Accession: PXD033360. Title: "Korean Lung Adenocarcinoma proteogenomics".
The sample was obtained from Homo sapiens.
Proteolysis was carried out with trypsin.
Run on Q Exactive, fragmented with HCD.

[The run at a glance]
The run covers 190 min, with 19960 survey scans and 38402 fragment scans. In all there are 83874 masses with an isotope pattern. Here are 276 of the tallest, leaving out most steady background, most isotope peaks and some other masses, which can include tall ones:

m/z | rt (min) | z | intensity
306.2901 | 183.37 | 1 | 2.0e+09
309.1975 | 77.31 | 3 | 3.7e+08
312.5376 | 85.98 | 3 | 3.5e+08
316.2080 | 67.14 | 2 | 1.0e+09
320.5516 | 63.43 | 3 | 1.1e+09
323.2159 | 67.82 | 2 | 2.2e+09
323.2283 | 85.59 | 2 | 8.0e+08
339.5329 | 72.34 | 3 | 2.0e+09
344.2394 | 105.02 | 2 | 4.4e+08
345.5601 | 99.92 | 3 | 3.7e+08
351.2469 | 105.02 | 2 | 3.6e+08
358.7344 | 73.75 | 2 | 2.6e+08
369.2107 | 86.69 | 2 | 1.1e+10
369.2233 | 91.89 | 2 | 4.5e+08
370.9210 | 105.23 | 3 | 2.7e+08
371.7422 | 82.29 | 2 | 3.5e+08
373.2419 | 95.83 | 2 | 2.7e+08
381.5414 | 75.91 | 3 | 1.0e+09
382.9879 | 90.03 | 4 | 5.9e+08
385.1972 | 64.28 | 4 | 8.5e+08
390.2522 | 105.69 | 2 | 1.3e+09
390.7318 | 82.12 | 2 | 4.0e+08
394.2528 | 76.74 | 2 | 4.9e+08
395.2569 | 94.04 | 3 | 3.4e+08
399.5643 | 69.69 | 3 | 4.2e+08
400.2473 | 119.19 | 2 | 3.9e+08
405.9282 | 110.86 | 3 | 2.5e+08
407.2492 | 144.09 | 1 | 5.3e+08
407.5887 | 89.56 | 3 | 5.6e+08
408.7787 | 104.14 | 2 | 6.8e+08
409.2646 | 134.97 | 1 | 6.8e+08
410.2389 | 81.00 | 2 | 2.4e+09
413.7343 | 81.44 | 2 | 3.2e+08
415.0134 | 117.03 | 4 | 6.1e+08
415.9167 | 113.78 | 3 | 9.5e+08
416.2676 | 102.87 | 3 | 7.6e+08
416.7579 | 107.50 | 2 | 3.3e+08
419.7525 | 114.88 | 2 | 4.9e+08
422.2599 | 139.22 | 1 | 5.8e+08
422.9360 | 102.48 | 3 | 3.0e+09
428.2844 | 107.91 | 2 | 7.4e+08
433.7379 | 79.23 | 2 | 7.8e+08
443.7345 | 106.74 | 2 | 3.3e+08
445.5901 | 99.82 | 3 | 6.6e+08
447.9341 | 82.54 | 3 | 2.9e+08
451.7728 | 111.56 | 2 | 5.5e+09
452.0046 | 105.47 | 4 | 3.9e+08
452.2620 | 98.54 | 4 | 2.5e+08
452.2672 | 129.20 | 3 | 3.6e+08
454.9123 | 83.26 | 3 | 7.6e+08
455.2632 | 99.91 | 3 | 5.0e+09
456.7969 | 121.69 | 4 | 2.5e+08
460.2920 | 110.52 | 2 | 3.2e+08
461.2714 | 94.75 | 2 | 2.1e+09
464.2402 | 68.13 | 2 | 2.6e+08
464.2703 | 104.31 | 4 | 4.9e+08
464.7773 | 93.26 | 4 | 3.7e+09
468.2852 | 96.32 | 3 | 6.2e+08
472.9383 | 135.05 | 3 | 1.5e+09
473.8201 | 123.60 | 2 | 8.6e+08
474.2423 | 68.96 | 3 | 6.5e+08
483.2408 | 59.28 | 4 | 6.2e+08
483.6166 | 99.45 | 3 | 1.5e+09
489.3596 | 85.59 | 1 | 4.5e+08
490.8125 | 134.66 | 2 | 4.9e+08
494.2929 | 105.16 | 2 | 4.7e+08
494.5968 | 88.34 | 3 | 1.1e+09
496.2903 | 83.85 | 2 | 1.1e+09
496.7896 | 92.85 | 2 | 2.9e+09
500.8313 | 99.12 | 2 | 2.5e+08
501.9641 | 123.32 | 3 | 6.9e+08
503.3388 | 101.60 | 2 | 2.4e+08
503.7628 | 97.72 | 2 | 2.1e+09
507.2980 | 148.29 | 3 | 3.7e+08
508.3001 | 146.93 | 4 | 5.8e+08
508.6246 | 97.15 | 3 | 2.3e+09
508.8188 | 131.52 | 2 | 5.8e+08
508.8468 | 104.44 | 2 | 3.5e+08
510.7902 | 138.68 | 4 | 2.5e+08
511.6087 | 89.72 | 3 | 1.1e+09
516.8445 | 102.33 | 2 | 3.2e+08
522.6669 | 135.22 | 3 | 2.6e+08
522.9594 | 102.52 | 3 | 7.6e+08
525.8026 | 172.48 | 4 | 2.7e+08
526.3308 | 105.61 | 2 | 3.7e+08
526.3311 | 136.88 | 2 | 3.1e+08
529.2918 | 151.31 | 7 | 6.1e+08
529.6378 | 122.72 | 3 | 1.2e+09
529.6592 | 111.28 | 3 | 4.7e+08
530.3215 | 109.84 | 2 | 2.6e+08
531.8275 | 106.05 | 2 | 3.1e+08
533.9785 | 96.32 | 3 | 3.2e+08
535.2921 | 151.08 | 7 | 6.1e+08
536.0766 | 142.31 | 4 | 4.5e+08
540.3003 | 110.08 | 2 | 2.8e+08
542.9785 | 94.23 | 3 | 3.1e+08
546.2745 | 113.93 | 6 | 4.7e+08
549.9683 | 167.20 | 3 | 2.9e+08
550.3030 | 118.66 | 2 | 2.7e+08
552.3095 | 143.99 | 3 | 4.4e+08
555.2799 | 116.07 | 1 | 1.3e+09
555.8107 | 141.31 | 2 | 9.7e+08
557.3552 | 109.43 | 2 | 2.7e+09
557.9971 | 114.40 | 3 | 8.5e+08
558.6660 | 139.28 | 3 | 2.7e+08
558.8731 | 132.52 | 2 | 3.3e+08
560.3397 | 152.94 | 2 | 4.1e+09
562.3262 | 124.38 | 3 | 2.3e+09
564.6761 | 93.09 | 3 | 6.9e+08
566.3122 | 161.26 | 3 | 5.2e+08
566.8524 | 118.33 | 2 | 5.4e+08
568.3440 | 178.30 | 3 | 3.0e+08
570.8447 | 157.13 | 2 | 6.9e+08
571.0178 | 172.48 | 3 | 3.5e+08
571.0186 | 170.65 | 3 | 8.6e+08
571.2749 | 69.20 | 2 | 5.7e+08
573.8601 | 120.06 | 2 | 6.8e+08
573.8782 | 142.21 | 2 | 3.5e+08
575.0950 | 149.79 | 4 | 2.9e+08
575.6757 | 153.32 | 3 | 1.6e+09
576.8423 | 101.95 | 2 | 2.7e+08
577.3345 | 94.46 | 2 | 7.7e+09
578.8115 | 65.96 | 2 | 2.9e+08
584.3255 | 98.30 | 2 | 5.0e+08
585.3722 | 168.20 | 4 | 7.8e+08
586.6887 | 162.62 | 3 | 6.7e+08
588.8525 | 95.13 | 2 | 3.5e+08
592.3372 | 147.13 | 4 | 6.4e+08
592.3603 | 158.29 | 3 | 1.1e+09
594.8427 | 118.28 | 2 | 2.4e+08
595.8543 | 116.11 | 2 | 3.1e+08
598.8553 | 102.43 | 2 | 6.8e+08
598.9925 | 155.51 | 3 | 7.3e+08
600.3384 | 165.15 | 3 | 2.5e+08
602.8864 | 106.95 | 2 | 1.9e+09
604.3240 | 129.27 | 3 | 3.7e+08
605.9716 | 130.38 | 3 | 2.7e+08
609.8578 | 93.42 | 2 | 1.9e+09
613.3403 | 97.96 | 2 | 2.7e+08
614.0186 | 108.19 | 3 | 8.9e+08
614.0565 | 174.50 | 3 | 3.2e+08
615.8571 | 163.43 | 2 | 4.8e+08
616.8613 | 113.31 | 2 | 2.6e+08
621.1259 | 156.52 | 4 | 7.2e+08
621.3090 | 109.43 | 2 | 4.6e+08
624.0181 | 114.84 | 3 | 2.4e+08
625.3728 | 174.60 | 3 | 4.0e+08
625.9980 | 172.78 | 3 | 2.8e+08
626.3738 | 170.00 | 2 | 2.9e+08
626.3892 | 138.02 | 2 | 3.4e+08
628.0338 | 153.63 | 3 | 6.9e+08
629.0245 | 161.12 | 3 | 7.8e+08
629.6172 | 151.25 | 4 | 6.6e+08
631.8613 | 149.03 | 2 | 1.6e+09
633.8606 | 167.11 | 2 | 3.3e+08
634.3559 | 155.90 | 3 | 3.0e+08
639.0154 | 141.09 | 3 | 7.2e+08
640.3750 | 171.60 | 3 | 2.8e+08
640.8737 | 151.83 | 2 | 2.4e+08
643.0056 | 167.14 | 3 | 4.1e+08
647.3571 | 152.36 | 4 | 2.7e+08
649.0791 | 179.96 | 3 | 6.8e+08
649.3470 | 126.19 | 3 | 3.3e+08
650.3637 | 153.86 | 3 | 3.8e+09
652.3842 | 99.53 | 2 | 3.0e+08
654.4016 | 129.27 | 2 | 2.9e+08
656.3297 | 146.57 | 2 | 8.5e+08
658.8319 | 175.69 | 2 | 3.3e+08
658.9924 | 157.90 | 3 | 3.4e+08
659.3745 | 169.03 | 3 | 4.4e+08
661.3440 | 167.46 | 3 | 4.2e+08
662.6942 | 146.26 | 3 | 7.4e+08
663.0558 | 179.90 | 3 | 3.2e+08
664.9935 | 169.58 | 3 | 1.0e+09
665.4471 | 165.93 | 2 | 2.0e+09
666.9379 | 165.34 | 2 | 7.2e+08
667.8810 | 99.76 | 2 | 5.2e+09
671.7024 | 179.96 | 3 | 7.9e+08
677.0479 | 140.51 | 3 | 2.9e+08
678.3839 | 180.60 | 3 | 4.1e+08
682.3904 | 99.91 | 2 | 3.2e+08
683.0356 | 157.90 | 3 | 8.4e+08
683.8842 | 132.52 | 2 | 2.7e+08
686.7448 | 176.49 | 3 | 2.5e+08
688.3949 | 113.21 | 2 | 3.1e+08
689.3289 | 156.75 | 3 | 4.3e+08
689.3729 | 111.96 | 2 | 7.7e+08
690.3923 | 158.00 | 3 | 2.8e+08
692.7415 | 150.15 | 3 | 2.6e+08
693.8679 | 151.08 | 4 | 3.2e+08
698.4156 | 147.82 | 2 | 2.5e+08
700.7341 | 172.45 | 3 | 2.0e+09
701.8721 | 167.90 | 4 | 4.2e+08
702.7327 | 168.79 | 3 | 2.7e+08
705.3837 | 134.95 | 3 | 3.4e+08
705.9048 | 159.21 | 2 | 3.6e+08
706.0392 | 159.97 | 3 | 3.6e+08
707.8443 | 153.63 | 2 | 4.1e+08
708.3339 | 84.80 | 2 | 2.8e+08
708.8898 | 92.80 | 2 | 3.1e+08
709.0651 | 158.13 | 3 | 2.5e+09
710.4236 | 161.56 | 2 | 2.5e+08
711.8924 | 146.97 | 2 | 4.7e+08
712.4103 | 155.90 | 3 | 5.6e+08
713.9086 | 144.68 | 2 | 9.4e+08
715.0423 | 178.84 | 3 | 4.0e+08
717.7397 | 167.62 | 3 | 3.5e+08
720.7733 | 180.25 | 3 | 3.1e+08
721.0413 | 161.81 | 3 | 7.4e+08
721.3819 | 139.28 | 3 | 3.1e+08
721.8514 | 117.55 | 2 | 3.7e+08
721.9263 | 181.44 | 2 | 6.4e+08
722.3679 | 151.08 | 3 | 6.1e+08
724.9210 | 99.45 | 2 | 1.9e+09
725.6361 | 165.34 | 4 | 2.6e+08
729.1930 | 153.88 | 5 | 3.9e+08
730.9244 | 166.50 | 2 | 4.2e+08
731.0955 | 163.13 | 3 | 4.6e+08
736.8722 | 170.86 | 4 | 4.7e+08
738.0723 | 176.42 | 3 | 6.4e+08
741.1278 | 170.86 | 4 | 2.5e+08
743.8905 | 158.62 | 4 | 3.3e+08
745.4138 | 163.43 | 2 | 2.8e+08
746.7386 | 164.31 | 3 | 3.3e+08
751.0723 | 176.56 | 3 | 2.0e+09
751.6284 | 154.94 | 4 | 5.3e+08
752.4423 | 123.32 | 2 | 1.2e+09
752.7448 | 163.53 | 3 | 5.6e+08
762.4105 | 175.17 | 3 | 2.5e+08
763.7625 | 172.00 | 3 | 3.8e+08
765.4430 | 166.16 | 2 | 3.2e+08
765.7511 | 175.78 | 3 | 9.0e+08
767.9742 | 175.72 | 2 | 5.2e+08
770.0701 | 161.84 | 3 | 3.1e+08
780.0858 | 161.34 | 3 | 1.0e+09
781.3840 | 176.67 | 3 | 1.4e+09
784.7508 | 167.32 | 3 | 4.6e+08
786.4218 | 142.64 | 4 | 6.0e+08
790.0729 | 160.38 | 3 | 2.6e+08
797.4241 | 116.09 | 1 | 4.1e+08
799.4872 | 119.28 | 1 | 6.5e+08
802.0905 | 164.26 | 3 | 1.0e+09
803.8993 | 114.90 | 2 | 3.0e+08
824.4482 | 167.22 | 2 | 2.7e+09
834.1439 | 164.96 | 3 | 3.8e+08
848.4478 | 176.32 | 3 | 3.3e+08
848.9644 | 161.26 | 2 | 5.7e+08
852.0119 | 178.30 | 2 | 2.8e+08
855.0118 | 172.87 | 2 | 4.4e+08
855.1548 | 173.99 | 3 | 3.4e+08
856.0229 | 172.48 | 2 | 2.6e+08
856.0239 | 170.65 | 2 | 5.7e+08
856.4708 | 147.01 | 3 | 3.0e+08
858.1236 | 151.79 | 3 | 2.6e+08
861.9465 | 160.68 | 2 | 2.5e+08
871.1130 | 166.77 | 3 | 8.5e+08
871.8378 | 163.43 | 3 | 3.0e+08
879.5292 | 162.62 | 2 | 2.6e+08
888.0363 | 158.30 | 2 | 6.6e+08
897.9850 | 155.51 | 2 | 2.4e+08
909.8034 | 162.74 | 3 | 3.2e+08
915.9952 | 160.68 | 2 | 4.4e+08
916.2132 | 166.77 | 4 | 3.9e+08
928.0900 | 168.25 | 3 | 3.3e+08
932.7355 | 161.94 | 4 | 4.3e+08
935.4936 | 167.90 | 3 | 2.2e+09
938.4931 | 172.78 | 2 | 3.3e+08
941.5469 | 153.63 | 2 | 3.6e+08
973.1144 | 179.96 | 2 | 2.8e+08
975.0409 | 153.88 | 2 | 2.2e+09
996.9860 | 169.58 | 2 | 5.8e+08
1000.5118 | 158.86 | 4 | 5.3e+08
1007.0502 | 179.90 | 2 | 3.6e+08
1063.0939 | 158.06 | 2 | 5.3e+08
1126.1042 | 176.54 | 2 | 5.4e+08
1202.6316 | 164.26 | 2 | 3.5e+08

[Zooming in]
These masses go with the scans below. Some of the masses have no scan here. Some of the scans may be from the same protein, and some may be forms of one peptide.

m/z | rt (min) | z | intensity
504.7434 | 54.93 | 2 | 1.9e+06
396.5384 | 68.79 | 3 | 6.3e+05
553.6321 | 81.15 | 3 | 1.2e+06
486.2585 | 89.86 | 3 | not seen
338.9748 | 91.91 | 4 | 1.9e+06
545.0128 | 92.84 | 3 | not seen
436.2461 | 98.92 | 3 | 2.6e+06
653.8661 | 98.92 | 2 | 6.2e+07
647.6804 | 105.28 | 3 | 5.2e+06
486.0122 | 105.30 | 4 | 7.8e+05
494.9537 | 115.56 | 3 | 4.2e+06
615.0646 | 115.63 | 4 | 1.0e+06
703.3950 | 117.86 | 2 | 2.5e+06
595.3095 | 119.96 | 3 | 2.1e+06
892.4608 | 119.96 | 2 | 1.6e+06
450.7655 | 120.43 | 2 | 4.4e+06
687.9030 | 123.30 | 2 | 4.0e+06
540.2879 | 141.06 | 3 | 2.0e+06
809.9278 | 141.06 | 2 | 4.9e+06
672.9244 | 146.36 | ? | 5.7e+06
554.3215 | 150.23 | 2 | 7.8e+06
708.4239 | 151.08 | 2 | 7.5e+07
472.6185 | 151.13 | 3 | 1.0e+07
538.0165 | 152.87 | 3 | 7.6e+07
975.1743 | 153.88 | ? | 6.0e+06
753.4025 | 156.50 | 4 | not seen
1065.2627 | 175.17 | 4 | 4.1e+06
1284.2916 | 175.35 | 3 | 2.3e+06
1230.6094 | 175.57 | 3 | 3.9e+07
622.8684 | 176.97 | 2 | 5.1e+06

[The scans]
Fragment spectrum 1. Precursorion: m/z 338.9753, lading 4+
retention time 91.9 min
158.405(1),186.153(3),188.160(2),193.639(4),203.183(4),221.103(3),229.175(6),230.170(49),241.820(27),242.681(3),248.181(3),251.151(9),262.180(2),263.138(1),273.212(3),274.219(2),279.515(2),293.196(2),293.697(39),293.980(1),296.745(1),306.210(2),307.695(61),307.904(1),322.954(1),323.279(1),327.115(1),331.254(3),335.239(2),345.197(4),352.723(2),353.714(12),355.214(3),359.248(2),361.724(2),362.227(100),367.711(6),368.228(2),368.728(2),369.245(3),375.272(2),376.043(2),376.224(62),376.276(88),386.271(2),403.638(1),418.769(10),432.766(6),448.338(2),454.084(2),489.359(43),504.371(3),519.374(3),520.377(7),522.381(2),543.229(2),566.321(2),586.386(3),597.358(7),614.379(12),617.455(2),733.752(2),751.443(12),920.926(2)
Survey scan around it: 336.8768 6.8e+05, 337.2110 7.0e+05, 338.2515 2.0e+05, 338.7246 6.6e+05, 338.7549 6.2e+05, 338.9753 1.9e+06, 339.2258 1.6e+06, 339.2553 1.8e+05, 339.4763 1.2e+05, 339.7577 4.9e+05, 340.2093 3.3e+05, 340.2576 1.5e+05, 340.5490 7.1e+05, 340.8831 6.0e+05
Ion assignments: b1^2+ 193.639, cleaved tag 230.170, b4^3+ 251.151, b3^2+ 307.695, y1-17 359.248, b4-17^2+ 367.711, b4^2+ 376.224, y1 376.276, b1 386.271, b5^2+ 432.766, y2 489.359, a3 586.386, b3-17 597.358, b3 614.379, b4 751.443
Best candidate: [+229.1629]-RVEHILK[+229.1629] - highly likely, 95%

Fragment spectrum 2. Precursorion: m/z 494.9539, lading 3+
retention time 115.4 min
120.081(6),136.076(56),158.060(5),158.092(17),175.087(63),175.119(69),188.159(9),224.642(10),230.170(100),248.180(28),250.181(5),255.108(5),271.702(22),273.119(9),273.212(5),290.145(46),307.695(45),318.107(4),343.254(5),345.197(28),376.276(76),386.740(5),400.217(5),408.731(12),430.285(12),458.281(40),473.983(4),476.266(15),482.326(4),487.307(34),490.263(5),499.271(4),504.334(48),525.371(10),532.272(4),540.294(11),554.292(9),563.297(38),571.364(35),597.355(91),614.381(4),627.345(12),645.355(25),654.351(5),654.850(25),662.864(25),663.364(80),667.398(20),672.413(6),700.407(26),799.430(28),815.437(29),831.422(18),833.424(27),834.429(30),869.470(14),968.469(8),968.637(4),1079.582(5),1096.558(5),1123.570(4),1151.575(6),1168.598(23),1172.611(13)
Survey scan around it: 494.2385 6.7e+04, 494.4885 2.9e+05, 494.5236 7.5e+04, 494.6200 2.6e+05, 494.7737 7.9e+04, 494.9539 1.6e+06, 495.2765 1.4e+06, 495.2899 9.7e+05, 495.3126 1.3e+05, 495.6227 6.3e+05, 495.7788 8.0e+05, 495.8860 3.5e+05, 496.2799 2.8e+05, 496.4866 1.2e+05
Ion assignments: imm. Y 136.076, cleaved tag 230.170, b2^2+ 250.181, b3^2+ 307.695, b1 343.254, y1 376.276, b4-17^2+ 400.217, b4^2+ 408.731, b2-17 482.326, y2-17 487.307, b5^2+ 490.263, y2 504.334, b6^2+ 554.292, b3-17 597.355, b3 614.381, y3 667.398, b4-17 799.430, y4 869.470, y6-17 1123.570
Best candidate: [+229.1629]-IRDW[+15.9949]YQK[+229.1629] - highly likely, 90%

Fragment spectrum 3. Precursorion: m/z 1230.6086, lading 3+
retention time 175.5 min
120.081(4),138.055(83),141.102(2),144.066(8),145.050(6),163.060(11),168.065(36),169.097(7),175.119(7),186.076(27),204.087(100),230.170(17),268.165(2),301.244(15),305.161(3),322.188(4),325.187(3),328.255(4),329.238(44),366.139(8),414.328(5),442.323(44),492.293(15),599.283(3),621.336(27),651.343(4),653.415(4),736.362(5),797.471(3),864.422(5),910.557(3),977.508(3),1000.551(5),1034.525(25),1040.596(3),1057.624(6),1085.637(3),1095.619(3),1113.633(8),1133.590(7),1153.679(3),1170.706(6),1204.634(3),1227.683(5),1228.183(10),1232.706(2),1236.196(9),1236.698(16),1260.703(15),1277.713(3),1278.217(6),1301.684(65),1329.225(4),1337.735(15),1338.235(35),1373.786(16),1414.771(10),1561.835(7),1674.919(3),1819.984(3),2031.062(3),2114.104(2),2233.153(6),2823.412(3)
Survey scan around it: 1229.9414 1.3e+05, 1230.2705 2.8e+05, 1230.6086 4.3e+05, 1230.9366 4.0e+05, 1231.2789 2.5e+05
Ion assignments: imm. F 120.081, ox HexNAc fragment 138.055, int PA-28 141.102, ox HexNAc fragment 144.066, ox HexNAc-2H2O 168.065, int PA 169.097, y1 175.119, ox HexNAc-H2O 186.076, ox HexNAc 204.087, cleaved tag 230.170, int PAV 268.165, a1 301.244, y2-17 305.161, y2 322.188, int LPN 325.187, b1 329.238, ox HexHexNAc 366.139, a2 414.328, b2 442.323, y4 492.293, y5 621.336, y12^2+ 651.343, b4 653.415, y6 736.362, b6 797.471, y7 864.422, b7 910.557, y8 977.508, y9 1034.525, b8-17 1040.596, b8 1057.624, y10 1133.590, b9-17 1153.679, b9 1170.706, y11 1204.634, Y0^2+ 1236.196, Y0^2+ iso1 1236.698, y12 1301.684, Y1^2+ 1337.735, Y1^2+ iso1 1338.235, y13 1414.771, y14 1561.835, y15 1674.919
Best candidate: [+229.1629]-VLPN[+1216.4229]GSLFLPAVGIQDEGIFR picked at isotope +2 - highly likely, 90%

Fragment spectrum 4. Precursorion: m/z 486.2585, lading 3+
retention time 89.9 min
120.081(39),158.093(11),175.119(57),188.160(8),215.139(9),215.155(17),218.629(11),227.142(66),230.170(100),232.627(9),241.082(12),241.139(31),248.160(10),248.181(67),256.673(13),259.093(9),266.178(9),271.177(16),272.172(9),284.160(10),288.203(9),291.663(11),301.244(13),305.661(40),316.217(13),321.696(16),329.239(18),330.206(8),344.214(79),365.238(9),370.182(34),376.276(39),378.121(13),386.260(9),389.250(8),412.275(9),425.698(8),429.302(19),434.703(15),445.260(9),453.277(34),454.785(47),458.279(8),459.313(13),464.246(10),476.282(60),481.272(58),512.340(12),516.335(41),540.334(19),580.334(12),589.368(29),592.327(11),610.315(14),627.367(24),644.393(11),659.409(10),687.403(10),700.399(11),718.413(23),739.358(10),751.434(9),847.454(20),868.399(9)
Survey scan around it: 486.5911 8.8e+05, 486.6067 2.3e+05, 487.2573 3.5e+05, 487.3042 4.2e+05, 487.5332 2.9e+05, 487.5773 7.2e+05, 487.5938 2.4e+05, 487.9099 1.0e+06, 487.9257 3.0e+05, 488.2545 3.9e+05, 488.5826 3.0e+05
Ion assignments: y1-17 158.093, y1 175.119, int TL 215.139, cleaved tag 230.170, b2-17^2+ 232.627, int EE-18 241.082, b2^2+ 241.139, int EE 259.093, y2-17 271.177, y2 288.203, b3^2+ 305.661, a1 316.217, b1 344.214, b4^2+ 370.182, y3 389.250, b5-18^2+ 425.698, b5^2+ 434.703, a2 453.277, b2-17 464.246, y4 476.282, b2 481.272, y5 589.368, b3 610.315, y6-18 700.399, y6 718.413, b4 739.358, y7 847.454, b5 868.399
Best candidate: [+229.1629]-NHEEEISTLR - almost certain, 99%

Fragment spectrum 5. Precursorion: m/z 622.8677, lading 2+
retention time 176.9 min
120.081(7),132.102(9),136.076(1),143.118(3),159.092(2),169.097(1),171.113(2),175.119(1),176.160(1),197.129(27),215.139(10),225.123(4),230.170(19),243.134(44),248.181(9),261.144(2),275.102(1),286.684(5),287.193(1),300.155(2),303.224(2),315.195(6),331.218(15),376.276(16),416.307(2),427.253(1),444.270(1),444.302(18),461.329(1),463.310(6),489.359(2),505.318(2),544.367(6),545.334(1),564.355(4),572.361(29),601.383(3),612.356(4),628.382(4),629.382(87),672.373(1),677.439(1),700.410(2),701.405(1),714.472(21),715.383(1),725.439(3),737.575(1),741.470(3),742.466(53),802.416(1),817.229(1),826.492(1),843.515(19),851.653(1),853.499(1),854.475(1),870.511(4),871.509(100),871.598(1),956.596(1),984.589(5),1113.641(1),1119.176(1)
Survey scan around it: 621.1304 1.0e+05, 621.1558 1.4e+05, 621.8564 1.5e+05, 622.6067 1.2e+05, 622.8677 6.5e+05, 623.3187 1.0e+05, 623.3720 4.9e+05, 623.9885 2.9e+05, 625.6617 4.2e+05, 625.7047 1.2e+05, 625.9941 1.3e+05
Ion assignments: y1 132.102, int GL-28 143.118, int GL 171.113, cleaved tag 230.170, y2-18 243.134, y2 261.144, int GLE 300.155, a1 303.224, b1 331.218, a2 416.307, b2 444.302, a3 544.367, b3 572.361, a4 601.383, b4-17 612.356, b4 629.382, a5 714.472, b5-17 725.439, b5 742.466, a6 843.515, b6-18 853.499, b6-17 854.475, b6 871.509, a7 956.596, b7 984.589, b8 1113.641
Best candidate: [+229.1629]-TLQGLEIEL - more likely than not, 65% / [+229.1629]-TIQGLEIEL - less likely, 30%

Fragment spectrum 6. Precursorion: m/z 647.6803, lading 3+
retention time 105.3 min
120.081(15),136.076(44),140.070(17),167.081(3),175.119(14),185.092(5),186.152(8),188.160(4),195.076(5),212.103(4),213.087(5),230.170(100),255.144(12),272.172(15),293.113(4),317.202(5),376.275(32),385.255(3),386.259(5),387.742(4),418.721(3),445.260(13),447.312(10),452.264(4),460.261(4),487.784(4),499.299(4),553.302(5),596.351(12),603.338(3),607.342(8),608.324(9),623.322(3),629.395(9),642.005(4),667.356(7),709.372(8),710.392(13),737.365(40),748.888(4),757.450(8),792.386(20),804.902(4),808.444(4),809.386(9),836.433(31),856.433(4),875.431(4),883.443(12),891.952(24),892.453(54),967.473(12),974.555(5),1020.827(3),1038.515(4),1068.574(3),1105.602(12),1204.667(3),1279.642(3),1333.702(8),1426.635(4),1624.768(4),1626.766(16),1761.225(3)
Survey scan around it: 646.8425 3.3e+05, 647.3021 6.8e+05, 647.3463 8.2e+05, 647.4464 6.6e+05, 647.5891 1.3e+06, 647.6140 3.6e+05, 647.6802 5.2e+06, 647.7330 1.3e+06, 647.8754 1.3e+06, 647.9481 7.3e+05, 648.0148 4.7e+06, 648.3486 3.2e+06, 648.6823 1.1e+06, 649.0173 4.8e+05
Ion assignments: imm. Y 136.076, cleaved tag 230.170, b1 317.202, y1 376.275, y4^2+ 387.742, b2 445.260, y5^2+ 452.264, y6^2+ 487.784, y7^2+ 553.302, b3 608.324, y3-17 629.395, prec-17^3+ 642.005, y9^2+ 667.356, a4 709.372, b4 737.365, y10^2+ 748.888, y4-17 757.450, a5 808.444, b5 836.433, b6 967.473, y6 974.555, b7 1038.515, y7 1105.602, y8 1204.667, y9 1333.702
Best candidate: [+229.1629]-SQYEVMAEQNRK[+229.1629] - almost certain, 99%

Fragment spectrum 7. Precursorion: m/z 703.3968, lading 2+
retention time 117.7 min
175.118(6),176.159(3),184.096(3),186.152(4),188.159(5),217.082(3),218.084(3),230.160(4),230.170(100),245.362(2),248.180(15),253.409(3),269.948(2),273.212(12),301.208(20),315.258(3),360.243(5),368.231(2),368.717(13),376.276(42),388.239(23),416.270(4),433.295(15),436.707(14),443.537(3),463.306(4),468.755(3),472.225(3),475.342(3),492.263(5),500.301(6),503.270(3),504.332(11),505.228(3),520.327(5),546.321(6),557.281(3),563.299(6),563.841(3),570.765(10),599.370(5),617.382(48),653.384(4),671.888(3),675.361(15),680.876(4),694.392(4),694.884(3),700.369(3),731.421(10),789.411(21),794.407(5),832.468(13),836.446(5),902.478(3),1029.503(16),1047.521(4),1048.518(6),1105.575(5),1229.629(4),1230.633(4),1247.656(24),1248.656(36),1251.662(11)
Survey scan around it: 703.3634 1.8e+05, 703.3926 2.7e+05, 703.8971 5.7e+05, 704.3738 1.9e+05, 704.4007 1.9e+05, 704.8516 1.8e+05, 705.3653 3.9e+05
Ion assignments: cleaved tag 230.170, a1 273.212, b1 301.208, a2 360.243, y1 376.276, b2 388.239, y2-17 416.270, y2 433.295, y3 520.327, a3 546.321, y4-18 599.370, y4 617.382, b4 675.361, prec-18^2+ 694.392, prec-17^2+ 694.884, y5 731.421, b5 789.411, y6 832.468, y8 1105.575
Best candidate: [+229.1629]-ASWTNPSGK[+229.1629] - almost certain, 99%

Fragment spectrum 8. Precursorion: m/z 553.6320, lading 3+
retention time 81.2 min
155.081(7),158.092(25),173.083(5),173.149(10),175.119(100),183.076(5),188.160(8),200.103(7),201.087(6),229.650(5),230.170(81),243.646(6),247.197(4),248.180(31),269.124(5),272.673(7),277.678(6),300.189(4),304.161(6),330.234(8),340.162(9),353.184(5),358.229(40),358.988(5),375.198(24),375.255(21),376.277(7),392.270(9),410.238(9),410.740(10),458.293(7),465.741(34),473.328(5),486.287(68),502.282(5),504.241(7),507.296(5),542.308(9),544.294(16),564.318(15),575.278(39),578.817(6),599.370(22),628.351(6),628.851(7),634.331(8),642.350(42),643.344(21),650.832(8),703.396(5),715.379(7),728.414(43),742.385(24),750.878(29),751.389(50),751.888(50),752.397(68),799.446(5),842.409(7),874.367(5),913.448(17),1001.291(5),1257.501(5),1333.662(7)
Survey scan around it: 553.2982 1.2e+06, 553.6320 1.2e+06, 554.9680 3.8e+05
Ion assignments: y1-17 158.092, y1 175.119, int EA-18 183.076, int AQ 200.103, int EA 201.087, cleaved tag 230.170, y2 304.161, a1 330.234, b1 358.229, y3 375.198, a2 458.293, y8^2+ 465.741, b2 486.287, y4 504.241, b7^2+ 542.308, y5 575.278, b3 599.370, b9^2+ 642.350, y11^2+ 650.832, b4 728.414, b11^2+ 742.385, b5 799.446, y7-17 842.409, y8-17 913.448
Best candidate: [+229.1629]-QQLEAQRAEAER picked at isotope +1 - almost certain, 99%

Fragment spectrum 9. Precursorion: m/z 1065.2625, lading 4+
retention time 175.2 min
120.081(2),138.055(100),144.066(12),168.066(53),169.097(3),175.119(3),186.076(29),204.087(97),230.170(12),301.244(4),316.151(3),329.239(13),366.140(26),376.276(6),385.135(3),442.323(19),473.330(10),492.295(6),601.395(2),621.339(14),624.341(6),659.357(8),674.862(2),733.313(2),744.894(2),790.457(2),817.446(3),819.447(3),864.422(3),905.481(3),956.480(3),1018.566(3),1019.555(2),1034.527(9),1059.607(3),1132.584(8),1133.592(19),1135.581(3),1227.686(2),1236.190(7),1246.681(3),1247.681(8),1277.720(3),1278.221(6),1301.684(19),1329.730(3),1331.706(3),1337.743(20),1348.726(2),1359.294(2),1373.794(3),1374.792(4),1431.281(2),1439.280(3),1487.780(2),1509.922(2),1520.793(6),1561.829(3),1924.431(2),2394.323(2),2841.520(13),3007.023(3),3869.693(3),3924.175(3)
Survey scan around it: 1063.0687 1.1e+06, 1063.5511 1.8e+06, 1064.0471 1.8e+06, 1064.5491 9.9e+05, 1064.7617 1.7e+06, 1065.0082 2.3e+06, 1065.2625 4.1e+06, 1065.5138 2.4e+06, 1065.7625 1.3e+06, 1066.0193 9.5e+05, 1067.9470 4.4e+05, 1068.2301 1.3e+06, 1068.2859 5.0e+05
Ion assignments: imm. F 120.081, ox HexNAc fragment 138.055, ox HexNAc fragment 144.066, ox HexNAc-2H2O 168.066, int PA 169.097, y1 175.119, ox HexNAc-H2O 186.076, ox HexNAc 204.087, cleaved tag 230.170, a1 301.244, b1 329.239, ox HexHexNAc 366.140, b2 442.323, y4 492.295, y5 621.339, y7 864.422, y9 1034.527, y10 1133.592, Y0^2+ 1236.190, y12 1301.684, Y1^2+ 1337.743, Y2^2+ 1439.280, y14 1561.829
Best candidate: [+229.1629]-VLPN[+1784.6344]GSLFLPAVGIQDEGIFR picked at isotope +2 - highly likely, 90%

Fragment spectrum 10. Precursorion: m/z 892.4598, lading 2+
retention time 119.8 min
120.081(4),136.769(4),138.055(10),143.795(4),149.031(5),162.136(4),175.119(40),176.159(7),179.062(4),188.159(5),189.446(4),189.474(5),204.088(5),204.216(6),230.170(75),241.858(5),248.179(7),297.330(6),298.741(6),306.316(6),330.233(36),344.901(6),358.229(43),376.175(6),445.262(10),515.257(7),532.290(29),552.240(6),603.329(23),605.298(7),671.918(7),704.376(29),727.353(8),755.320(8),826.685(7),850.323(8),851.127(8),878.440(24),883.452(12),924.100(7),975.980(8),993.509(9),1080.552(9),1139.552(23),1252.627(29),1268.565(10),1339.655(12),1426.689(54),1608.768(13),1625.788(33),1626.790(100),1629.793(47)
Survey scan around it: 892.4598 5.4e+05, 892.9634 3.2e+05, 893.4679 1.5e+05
Ion assignments: imm. F 120.081, y1 175.119, cleaved tag 230.170, a1 330.233, b1 358.229, b2 445.262, b3 532.290, b4 603.329, b5 704.376, b7 878.440, prec-18^2+ 883.452, y11 993.509, b10 1139.552, b11 1252.627, y15 1339.655, y16 1426.689
Best candidate: [+229.1629]-QSSATSSFGGLGGGSVR - almost certain, 99%

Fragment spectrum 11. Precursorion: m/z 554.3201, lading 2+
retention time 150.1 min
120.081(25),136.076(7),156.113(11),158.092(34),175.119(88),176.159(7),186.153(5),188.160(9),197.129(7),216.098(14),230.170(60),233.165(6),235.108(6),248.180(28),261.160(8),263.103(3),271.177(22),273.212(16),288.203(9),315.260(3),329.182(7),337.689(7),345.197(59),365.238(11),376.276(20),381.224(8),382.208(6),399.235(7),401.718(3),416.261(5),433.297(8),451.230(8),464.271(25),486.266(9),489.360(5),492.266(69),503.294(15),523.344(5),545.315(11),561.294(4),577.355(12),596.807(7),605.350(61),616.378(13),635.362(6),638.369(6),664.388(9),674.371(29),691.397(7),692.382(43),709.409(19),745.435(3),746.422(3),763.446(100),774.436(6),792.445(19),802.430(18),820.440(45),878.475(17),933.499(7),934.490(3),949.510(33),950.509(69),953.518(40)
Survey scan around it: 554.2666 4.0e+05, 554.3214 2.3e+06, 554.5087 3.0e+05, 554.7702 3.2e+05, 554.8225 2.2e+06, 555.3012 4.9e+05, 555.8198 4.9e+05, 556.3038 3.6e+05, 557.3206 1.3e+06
Ion assignments: imm. F 120.081, y1-17 158.092, y1 175.119, int SQ 216.098, cleaved tag 230.170, int FL-28 233.165, int FL 261.160, y2-17 271.177, y2 288.203, int LSQ 329.182, b1 345.197, y3-17 399.235, y3 416.261, a2 464.271, y4-17 486.266, b2 492.266, y4 503.294, prec-18^2+ 545.315, a3 577.355, b3 605.350, y5 616.378, a4 664.388, b4-18 674.371, b4 692.382, y6-18 745.435, y6-17 746.422, y6 763.446, a5 792.445, b5-18 802.430, b5 820.440
Best candidate: [+229.1629]-DFLSQLR - almost certain, 99%

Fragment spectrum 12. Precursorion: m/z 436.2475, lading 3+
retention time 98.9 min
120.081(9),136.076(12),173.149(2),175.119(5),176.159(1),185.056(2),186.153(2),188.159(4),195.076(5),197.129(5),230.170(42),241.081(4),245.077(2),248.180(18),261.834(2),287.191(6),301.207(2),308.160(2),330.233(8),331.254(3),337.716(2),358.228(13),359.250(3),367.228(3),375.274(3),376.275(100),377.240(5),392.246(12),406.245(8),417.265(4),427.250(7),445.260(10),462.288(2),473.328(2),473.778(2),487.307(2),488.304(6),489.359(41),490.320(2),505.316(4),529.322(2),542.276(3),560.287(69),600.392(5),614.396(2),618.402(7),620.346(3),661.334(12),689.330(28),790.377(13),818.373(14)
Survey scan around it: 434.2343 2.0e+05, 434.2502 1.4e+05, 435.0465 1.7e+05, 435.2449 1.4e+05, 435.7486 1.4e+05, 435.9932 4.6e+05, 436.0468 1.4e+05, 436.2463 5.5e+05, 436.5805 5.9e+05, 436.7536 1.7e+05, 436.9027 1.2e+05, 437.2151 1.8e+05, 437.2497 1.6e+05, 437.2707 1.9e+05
Ion assignments: cleaved tag 230.170, int DE 245.077, b1 287.191, a2 330.233, b2 358.228, y1-17 359.250, y1 376.275, a3 417.265, b3-18 427.250, b3 445.260, y2 489.359, b4-18 542.276, b4 560.287, y3-18 600.392, y3 618.402, a5 661.334, b5 689.330, a6 790.377, b6 818.373
Best candidate: [+229.1629]-GASDEEIK[+229.1629] - almost certain, 99%

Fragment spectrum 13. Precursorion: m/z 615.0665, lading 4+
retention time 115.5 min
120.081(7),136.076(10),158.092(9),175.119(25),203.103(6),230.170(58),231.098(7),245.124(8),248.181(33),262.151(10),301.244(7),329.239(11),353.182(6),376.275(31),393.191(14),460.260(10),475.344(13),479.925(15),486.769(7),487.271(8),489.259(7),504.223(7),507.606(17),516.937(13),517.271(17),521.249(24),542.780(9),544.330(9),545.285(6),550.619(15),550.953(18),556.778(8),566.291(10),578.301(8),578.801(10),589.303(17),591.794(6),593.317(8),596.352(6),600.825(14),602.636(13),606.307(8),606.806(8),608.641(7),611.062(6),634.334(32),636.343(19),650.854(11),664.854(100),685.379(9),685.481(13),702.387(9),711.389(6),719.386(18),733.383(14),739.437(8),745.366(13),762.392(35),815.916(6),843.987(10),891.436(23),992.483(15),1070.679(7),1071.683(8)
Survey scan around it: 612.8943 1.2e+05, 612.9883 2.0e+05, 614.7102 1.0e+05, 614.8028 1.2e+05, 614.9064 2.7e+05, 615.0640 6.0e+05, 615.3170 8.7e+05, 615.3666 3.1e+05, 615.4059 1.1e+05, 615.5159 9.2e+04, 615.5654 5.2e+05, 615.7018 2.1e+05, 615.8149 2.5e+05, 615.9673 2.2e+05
Ion assignments: y1-17 158.092, y1 175.119, int TE-28 203.103, cleaved tag 230.170, int TE 231.098, y2-17 245.124, y2 262.151, y3 393.191, b2 460.260, b6^2+ 486.769, b6^2+ iso1 487.271, b11^3+ 489.259, y4-17 504.223, y4 521.249, b7-17^2+ 542.780, b3 589.303, b8^2+ 600.825, b14^3+ 608.641, y5 634.334, b9^2+ 636.343, b10^2+ 664.854, b4 702.387, b11^2+ 733.383, y6-17 745.366, y6 762.392, y7 891.436, y8 992.483
Best candidate: [+229.1629]-TEELNREVAGHTEQLQMSR - almost certain, 99%

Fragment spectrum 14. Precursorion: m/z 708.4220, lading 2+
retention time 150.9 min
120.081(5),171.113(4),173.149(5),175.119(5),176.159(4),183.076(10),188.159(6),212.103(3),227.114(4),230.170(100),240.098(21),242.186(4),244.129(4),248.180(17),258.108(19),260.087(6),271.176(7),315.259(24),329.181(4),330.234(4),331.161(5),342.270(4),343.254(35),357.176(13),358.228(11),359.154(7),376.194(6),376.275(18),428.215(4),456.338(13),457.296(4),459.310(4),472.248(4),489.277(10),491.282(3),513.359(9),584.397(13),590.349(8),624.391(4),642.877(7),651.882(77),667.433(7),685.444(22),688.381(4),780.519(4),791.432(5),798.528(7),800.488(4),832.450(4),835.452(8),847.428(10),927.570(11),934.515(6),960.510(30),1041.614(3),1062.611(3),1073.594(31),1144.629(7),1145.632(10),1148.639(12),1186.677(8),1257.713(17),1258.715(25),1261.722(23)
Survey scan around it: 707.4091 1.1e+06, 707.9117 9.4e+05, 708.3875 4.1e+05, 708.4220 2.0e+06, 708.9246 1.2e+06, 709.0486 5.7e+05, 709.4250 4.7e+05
Ion assignments: cleaved tag 230.170, y2-17 271.176, a1 315.259, b1 343.254, int IEN 357.176, b2 456.338, y4-17 472.248, y4 489.277, b3 513.359, b4 584.397, b10^2+ 642.877, b5-18 667.433, b5 685.444, b6-18 780.519, b6 798.528, y7 832.450, b7 927.570, y9 960.510, b8 1041.614, y10 1073.594
Best candidate: [+229.1629]-ILGATIENSRI - almost certain, 99%

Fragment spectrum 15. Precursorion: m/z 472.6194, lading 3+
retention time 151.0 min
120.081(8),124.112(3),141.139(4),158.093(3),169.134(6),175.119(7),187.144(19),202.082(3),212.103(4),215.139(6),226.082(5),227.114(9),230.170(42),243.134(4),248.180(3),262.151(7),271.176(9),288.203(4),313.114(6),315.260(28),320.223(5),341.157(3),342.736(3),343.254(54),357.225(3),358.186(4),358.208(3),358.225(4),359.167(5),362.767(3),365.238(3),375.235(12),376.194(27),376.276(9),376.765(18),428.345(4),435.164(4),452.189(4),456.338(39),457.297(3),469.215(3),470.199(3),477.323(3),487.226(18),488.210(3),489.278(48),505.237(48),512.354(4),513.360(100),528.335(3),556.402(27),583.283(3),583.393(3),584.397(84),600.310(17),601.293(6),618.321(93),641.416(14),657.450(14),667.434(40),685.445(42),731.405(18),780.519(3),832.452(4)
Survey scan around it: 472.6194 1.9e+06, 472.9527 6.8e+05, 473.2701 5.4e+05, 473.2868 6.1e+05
The same neutral mass as scan 14, in a different charge state and at about the same time. Shared peaks include scan 14's b1, b2, b3, b4, b5, y4 and y7.
Ion assignments: int TI-28 187.144, int NS 202.082, int TI 215.139, cleaved tag 230.170, int IE 243.134, y2-17 271.176, y2 288.203, a1 315.260, b1 343.254, y3-18 357.225, int NSR 358.186, y3-17 358.208, y3 375.235, a2 428.345, b2 456.338, int ENSR 487.226, y4 489.278, b3 513.360, a4 556.402, b4 584.397, y5-18 600.310, y5-17 601.293, y5 618.321, a5 657.450, b5-18 667.434, b5 685.445, y6 731.405, b6-18 780.519, y7 832.452
Best candidate: [+229.1629]-ILGATIENSRI - almost certain, 99%

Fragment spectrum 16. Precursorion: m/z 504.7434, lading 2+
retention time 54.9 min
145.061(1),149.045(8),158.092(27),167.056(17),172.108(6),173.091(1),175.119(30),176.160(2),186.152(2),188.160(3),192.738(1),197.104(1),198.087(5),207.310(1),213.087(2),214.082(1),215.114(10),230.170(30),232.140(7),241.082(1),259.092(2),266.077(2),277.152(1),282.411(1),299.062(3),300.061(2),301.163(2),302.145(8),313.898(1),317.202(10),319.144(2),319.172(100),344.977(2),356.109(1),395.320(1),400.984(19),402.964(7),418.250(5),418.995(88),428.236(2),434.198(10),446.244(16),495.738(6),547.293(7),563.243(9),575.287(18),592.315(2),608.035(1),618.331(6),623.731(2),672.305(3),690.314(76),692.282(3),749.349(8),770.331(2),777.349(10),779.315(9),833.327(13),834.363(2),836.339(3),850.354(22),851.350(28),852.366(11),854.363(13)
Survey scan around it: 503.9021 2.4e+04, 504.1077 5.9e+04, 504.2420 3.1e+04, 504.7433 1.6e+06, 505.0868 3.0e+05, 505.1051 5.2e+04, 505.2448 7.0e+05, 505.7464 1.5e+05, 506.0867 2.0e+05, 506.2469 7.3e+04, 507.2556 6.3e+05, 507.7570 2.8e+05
Ion assignments: int SG 145.061, y1-17 158.092, y1 175.119, y2-17 215.114, cleaved tag 230.170, y2 232.140, int EE-18 241.082, int EE 259.092, y3-18 301.163, y3-17 302.145, b1 317.202, y3 319.172, a2 418.250, b2-18 428.236, y4 434.198, b2 446.244, prec-18^2+ 495.738, a3 547.293, y5 563.243, b3 575.287, b4-18 672.305, b4 690.314, y6 692.282, a5 749.349, b5 777.349, b6 834.363
Best candidate: [+229.1629]-SEEDSGR - almost certain, 99%

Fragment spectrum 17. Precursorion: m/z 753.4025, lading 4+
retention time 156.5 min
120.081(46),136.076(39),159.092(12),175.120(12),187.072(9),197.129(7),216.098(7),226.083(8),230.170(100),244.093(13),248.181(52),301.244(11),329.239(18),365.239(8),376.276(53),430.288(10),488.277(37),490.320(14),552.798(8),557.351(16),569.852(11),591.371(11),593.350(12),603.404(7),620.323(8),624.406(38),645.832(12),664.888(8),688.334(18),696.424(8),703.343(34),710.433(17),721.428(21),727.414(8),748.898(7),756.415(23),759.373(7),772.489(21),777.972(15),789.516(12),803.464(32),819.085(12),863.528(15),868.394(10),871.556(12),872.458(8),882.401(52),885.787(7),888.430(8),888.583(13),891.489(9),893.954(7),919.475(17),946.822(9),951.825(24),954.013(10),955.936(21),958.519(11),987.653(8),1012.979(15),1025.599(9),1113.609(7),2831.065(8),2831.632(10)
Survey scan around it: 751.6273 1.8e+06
Ion assignments: imm. F 120.081, int EG 187.072, int GEG-18 226.083, cleaved tag 230.170, int GEG 244.093, a1 301.244, b1 329.239, y1 376.276, b6^2+ 488.277, b7^2+ 552.798, b3 557.351, y9^2+ 624.406, b9^2+ 645.832, b4-17 696.424, b10^2+ 703.343, y11^2+ 710.433, prec-18^4+ 748.898, y5-17 772.489, y5 789.516, y13^2+ 803.464, y6-17 871.556, b14^2+ 882.401, y6 888.583, y16^2+ 954.013, b15^2+ 955.936, b6-17 958.519, y7 987.653
Best candidate: [+229.1629]-VIDRFDEGEDGEGDFLVVGSIRK[+229.1629] - almost certain, 99%

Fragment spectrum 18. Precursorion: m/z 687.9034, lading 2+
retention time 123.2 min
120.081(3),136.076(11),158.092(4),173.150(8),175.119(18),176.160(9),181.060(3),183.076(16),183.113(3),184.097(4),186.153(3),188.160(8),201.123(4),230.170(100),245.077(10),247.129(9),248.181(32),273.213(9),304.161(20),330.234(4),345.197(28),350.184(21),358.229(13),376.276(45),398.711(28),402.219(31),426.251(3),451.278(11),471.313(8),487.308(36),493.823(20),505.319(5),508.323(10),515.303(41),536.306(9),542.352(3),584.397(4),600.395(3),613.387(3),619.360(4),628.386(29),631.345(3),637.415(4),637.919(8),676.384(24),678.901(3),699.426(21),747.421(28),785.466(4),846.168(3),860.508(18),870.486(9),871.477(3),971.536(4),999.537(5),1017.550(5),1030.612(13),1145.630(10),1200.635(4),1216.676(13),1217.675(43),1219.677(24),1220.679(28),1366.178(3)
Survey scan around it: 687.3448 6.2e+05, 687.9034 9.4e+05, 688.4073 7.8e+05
Ion assignments: cleaved tag 230.170, b1 345.197, y1 376.276, b2 402.219, a3 487.308, y2 505.319, b3 515.303, a4 600.395, y3 619.360, b4 628.386, y4 676.384, prec-18^2+ 678.901, b5 699.426, y5 747.421, y6 860.508, b7 870.486, a8 971.536, b8 999.537, y8 1030.612
Best candidate: [+229.1629]-DGLLAGNEK[+229.1629] - almost certain, 99%

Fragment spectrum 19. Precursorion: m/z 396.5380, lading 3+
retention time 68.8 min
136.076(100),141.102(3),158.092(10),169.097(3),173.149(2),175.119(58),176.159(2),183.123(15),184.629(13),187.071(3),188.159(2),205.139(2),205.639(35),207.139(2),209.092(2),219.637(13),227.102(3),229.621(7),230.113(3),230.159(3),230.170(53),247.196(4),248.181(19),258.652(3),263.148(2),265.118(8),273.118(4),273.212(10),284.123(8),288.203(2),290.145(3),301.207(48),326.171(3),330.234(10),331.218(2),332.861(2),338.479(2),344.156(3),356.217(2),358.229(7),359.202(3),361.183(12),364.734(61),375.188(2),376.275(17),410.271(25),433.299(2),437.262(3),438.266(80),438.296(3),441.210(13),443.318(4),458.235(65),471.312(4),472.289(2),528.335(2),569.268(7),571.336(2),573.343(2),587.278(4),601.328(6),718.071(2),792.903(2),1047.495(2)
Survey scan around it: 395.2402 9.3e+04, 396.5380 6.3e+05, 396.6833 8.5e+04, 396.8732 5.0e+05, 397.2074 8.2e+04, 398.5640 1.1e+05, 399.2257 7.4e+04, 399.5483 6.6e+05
Ion assignments: imm. Y 136.076, int PA-28 141.102, y1-17 158.092, int PA 169.097, y1 175.119, int AD 187.071, int EP-18 209.092, b2^2+ 219.637, int EP 227.102, y4^2+ 229.621, cleaved tag 230.170, y2-17 273.118, a1 273.212, int PAD 284.123, y2 290.145, b1 301.207, y3-17 344.156, y3 361.183, a2 410.271, b2 438.266, y4-17 441.210, y4 458.235, y5-18 569.268, y5 587.278, b3 601.328
Best candidate: [+229.1629]-AHYEPADR - almost certain, 99%

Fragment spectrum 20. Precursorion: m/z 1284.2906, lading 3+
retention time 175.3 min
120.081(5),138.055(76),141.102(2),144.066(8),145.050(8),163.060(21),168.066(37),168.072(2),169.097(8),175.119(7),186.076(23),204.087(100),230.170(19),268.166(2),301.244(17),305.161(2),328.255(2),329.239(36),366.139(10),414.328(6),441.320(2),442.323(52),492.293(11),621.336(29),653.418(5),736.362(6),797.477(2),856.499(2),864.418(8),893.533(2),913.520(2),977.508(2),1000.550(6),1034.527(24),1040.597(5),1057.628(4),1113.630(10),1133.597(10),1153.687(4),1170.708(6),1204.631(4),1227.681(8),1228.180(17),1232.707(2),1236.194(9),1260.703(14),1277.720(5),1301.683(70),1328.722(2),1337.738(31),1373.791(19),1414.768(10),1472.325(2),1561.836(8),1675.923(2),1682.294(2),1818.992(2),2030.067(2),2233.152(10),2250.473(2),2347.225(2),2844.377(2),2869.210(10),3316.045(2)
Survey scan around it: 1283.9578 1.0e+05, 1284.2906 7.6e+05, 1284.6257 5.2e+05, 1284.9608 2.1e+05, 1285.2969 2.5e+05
Ion assignments: imm. F 120.081, ox HexNAc fragment 138.055, int PA-28 141.102, ox HexNAc fragment 144.066, ox HexNAc-2H2O 168.066, int PA 169.097, y1 175.119, ox HexNAc-H2O 186.076, ox HexNAc 204.087, cleaved tag 230.170, int PAV 268.166, a1 301.244, y2-17 305.161, b1 329.239, ox HexHexNAc 366.139, a2 414.328, b2 442.323, y4 492.293, y5 621.336, b4 653.418, y6 736.362, b6 797.477, y7 864.418, b7-17 893.533, y8 977.508, y9 1034.527, b8-17 1040.597, b8 1057.628, y10 1133.597, b9-17 1153.687, b9 1170.708, y11 1204.631, Y0^2+ 1236.194, y12 1301.683, Y1^2+ 1337.738, y13 1414.768, y14 1561.836, y19 2030.067
Best candidate: [+229.1629]-VLPN[+1378.4757]GSLFLPAVGIQDEGIFR picked at isotope +1 - highly likely, 90%

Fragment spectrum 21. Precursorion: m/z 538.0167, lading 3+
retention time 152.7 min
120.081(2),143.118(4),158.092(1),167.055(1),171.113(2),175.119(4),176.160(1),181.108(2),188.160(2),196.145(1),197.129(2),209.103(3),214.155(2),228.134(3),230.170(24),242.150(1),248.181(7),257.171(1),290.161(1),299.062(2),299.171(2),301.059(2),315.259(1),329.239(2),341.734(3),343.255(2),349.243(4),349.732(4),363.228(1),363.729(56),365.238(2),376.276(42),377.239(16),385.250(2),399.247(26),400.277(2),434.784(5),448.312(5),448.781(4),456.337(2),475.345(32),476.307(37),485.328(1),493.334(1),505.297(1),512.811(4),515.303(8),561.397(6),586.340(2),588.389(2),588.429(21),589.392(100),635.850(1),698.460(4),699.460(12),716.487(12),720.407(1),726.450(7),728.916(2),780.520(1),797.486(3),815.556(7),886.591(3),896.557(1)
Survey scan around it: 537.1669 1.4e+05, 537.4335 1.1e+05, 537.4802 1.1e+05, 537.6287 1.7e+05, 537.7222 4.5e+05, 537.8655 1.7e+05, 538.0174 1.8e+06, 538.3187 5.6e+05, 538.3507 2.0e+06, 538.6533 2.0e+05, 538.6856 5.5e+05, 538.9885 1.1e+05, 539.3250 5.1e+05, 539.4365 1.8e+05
Ion assignments: imm. F 120.081, int AV-28 143.118, int AV 171.113, int HA-28 181.108, int HA 209.103, int QL-28 214.155, int VQ 228.134, cleaved tag 230.170, int QL 242.150, int AVQ 299.171, a1 349.243, b4^2+ 363.729, y1 376.276, b1 377.239, b5^2+ 399.247, a2 448.312, b6^2+ 448.781, y2 475.345, b2 476.307, b7^2+ 512.811, a3 561.397, y3 588.429, b3 589.392, a4 698.460, y4-17 699.460, y4 716.487, b4 726.450, b5 797.486, y5 815.556, y6 886.591, b6 896.557
Best candidate: [+229.1629]-FVLHAVQLVK[+229.1629] - almost certain, 99%

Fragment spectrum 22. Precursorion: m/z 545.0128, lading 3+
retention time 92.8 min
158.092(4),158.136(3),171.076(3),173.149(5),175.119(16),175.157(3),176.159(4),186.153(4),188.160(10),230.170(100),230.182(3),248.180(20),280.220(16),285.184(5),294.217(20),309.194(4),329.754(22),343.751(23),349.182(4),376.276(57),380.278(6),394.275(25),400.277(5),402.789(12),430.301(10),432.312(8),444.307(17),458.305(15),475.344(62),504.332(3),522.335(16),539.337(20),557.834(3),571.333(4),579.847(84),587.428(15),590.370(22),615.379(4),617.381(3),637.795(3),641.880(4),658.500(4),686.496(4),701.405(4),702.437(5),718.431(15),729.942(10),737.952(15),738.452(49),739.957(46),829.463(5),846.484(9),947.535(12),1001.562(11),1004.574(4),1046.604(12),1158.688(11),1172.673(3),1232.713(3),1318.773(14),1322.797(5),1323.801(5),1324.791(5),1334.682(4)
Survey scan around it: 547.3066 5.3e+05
Ion assignments: cleaved tag 230.170, b1^2+ 294.217, b2^2+ 343.751, y1 376.276, b3^2+ 394.275, b4^2+ 458.305, y2 475.344, b5^2+ 522.335, prec-17^3+ 539.337, b6-17^2+ 571.333, b6^2+ 579.847, b1 587.428, y3 590.370, a2 658.500, b2 686.496, y4-17 701.405, y4 718.431, y5-17 829.463, y5 846.484, y6 947.535, y7 1046.604, b6 1158.688
Best candidate: [+229.1629]-K[+229.1629]VTQQDVK[+229.1629] - almost certain, 99%

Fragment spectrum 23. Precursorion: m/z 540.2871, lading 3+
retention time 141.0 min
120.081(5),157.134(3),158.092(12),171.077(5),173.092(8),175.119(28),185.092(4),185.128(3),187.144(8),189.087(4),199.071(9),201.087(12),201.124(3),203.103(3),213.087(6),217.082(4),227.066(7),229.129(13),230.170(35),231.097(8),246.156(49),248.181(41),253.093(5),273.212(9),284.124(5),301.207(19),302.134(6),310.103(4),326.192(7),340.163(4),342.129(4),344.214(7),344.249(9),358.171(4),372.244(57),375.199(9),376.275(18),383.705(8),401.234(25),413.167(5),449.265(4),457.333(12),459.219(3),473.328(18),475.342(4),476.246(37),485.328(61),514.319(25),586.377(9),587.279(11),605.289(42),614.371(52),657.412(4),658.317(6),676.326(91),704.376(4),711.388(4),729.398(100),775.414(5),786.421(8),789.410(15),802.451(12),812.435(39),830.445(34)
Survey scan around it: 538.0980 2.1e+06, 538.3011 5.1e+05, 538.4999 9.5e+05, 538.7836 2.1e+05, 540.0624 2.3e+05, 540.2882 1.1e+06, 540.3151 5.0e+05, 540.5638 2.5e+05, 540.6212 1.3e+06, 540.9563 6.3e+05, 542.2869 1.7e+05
Ion assignments: int AL-28 157.134, y1-17 158.092, int AE-28 173.092, y1 175.119, int AL 185.128, int DT-28 189.087, int DT-18 199.071, int AE 201.087, int ET-28 203.103, int ET-18 213.087, int DT 217.082, y2-17 229.129, cleaved tag 230.170, int ET 231.097, y2 246.156, a1 273.212, int AET-18 284.124, b1 301.207, int AET 302.134, a2 344.249, y3-17 358.171, b2 372.244, y3 375.199, a3 457.333, y4-17 459.219, y4 476.246, b3 485.328, a4 586.377, y5-18 587.279, y5 605.289, b4 614.371, y6-18 658.317, y6 676.326, b5-18 711.388, b5 729.398, y7 789.410, a6 802.451, b6-18 812.435, b6 830.445
Best candidate: [+229.1629]-AALEDTLAETEAR - almost certain, 99%

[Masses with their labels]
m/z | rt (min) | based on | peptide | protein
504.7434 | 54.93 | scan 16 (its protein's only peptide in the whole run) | [+229.1629]-SEEDSGR | CANT1 (rests on one peptide)
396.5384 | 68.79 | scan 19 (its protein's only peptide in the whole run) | [+229.1629]-AHYEPADR | MAP4K4 (rests on one peptide)
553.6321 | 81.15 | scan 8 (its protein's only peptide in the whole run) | [+229.1629]-QQLEAQRAEAER picked at isotope +1 | HOMER3 (rests on one peptide)
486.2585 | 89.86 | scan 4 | [+229.1629]-NHEEEISTLR | KRT19 (or a close relative)
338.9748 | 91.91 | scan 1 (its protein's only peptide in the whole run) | [+229.1629]-RVEHILK[+229.1629] | DAB2IP (rests on one peptide)
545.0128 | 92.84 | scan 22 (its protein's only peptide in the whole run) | [+229.1629]-K[+229.1629]VTQQDVK[+229.1629] | RDX (rests on one peptide)
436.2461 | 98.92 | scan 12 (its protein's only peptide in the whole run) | [+229.1629]-GASDEEIK[+229.1629] | DNAJB1 (rests on one peptide)
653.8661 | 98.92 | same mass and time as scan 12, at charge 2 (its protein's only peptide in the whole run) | [+229.1629]-GASDEEIK[+229.1629] | DNAJB1 (rests on one peptide)
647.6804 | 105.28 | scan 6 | [+229.1629]-SQYEVMAEQNRK[+229.1629] | KRT19 (or a close relative)
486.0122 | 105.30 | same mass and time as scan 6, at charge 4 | [+229.1629]-SQYEVMAEQNRK[+229.1629] | KRT19 (or a close relative)
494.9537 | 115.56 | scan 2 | [+229.1629]-IRDW[+15.9949]YQK[+229.1629] | KRT19 (or a close relative)
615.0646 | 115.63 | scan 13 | [+229.1629]-TEELNREVAGHTEQLQMSR | KRT19 (or a close relative)
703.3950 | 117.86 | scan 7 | [+229.1629]-ASWTNPSGK[+229.1629] | TPP2
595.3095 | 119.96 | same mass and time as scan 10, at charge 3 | [+229.1629]-QSSATSSFGGLGGGSVR | KRT19 (or a close relative)
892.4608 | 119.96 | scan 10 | [+229.1629]-QSSATSSFGGLGGGSVR | KRT19 (or a close relative)
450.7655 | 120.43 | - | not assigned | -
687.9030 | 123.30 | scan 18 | [+229.1629]-DGLLAGNEK[+229.1629] | KRT19 (or a close relative)
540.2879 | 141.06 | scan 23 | [+229.1629]-AALEDTLAETEAR | KRT19 (or a close relative)
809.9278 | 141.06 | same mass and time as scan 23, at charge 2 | [+229.1629]-AALEDTLAETEAR | KRT19 (or a close relative)
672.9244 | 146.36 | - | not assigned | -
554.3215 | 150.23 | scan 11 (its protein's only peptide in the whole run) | [+229.1629]-DFLSQLR | RIPK3 (rests on one peptide)
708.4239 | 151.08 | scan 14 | [+229.1629]-ILGATIENSRI | KRT19 (or a close relative)
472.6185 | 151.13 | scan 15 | [+229.1629]-ILGATIENSRI | KRT19 (or a close relative)
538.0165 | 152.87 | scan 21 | [+229.1629]-FVLHAVQLVK[+229.1629] | TPP2
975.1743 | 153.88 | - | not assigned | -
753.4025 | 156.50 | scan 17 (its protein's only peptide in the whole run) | [+229.1629]-VIDRFDEGEDGEGDFLVVGSIRK[+229.1629] | AATF (rests on one peptide)
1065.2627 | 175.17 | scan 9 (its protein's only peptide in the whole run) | [+229.1629]-VLPN[+1784.6344]GSLFLPAVGIQDEGIFR picked at isotope +2 | AGER (rests on one peptide)
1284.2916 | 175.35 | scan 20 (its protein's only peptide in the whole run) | [+229.1629]-VLPN[+1378.4757]GSLFLPAVGIQDEGIFR picked at isotope +1 | AGER (rests on one peptide)
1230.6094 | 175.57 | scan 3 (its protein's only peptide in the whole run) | [+229.1629]-VLPN[+1216.4229]GSLFLPAVGIQDEGIFR picked at isotope +2 | AGER (rests on one peptide)
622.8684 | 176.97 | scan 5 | [+229.1629]-TLQGLEIEL (I or L uncertain) | KRT19 (or a close relative)

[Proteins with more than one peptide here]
- Scans 2, 4, 5, 6, 10, 13, 14, 15, 18 and 23: 9 peptides of Keratin, type I cytoskeletal 19 (KRT19, P08727). These scans cover residues 8-24, 73-81, 112-118, 141-151, 217-226, 254-265, 275-293, 302-310 and 318-330 of its 400 residues. 1 of the peptides could also come from a close relative.
- Scans 7 and 21: 2 peptides of Tripeptidyl-peptidase 2 (TPP2, P29144). These scans cover residues 101-109 and 688-697 of its 1249 residues.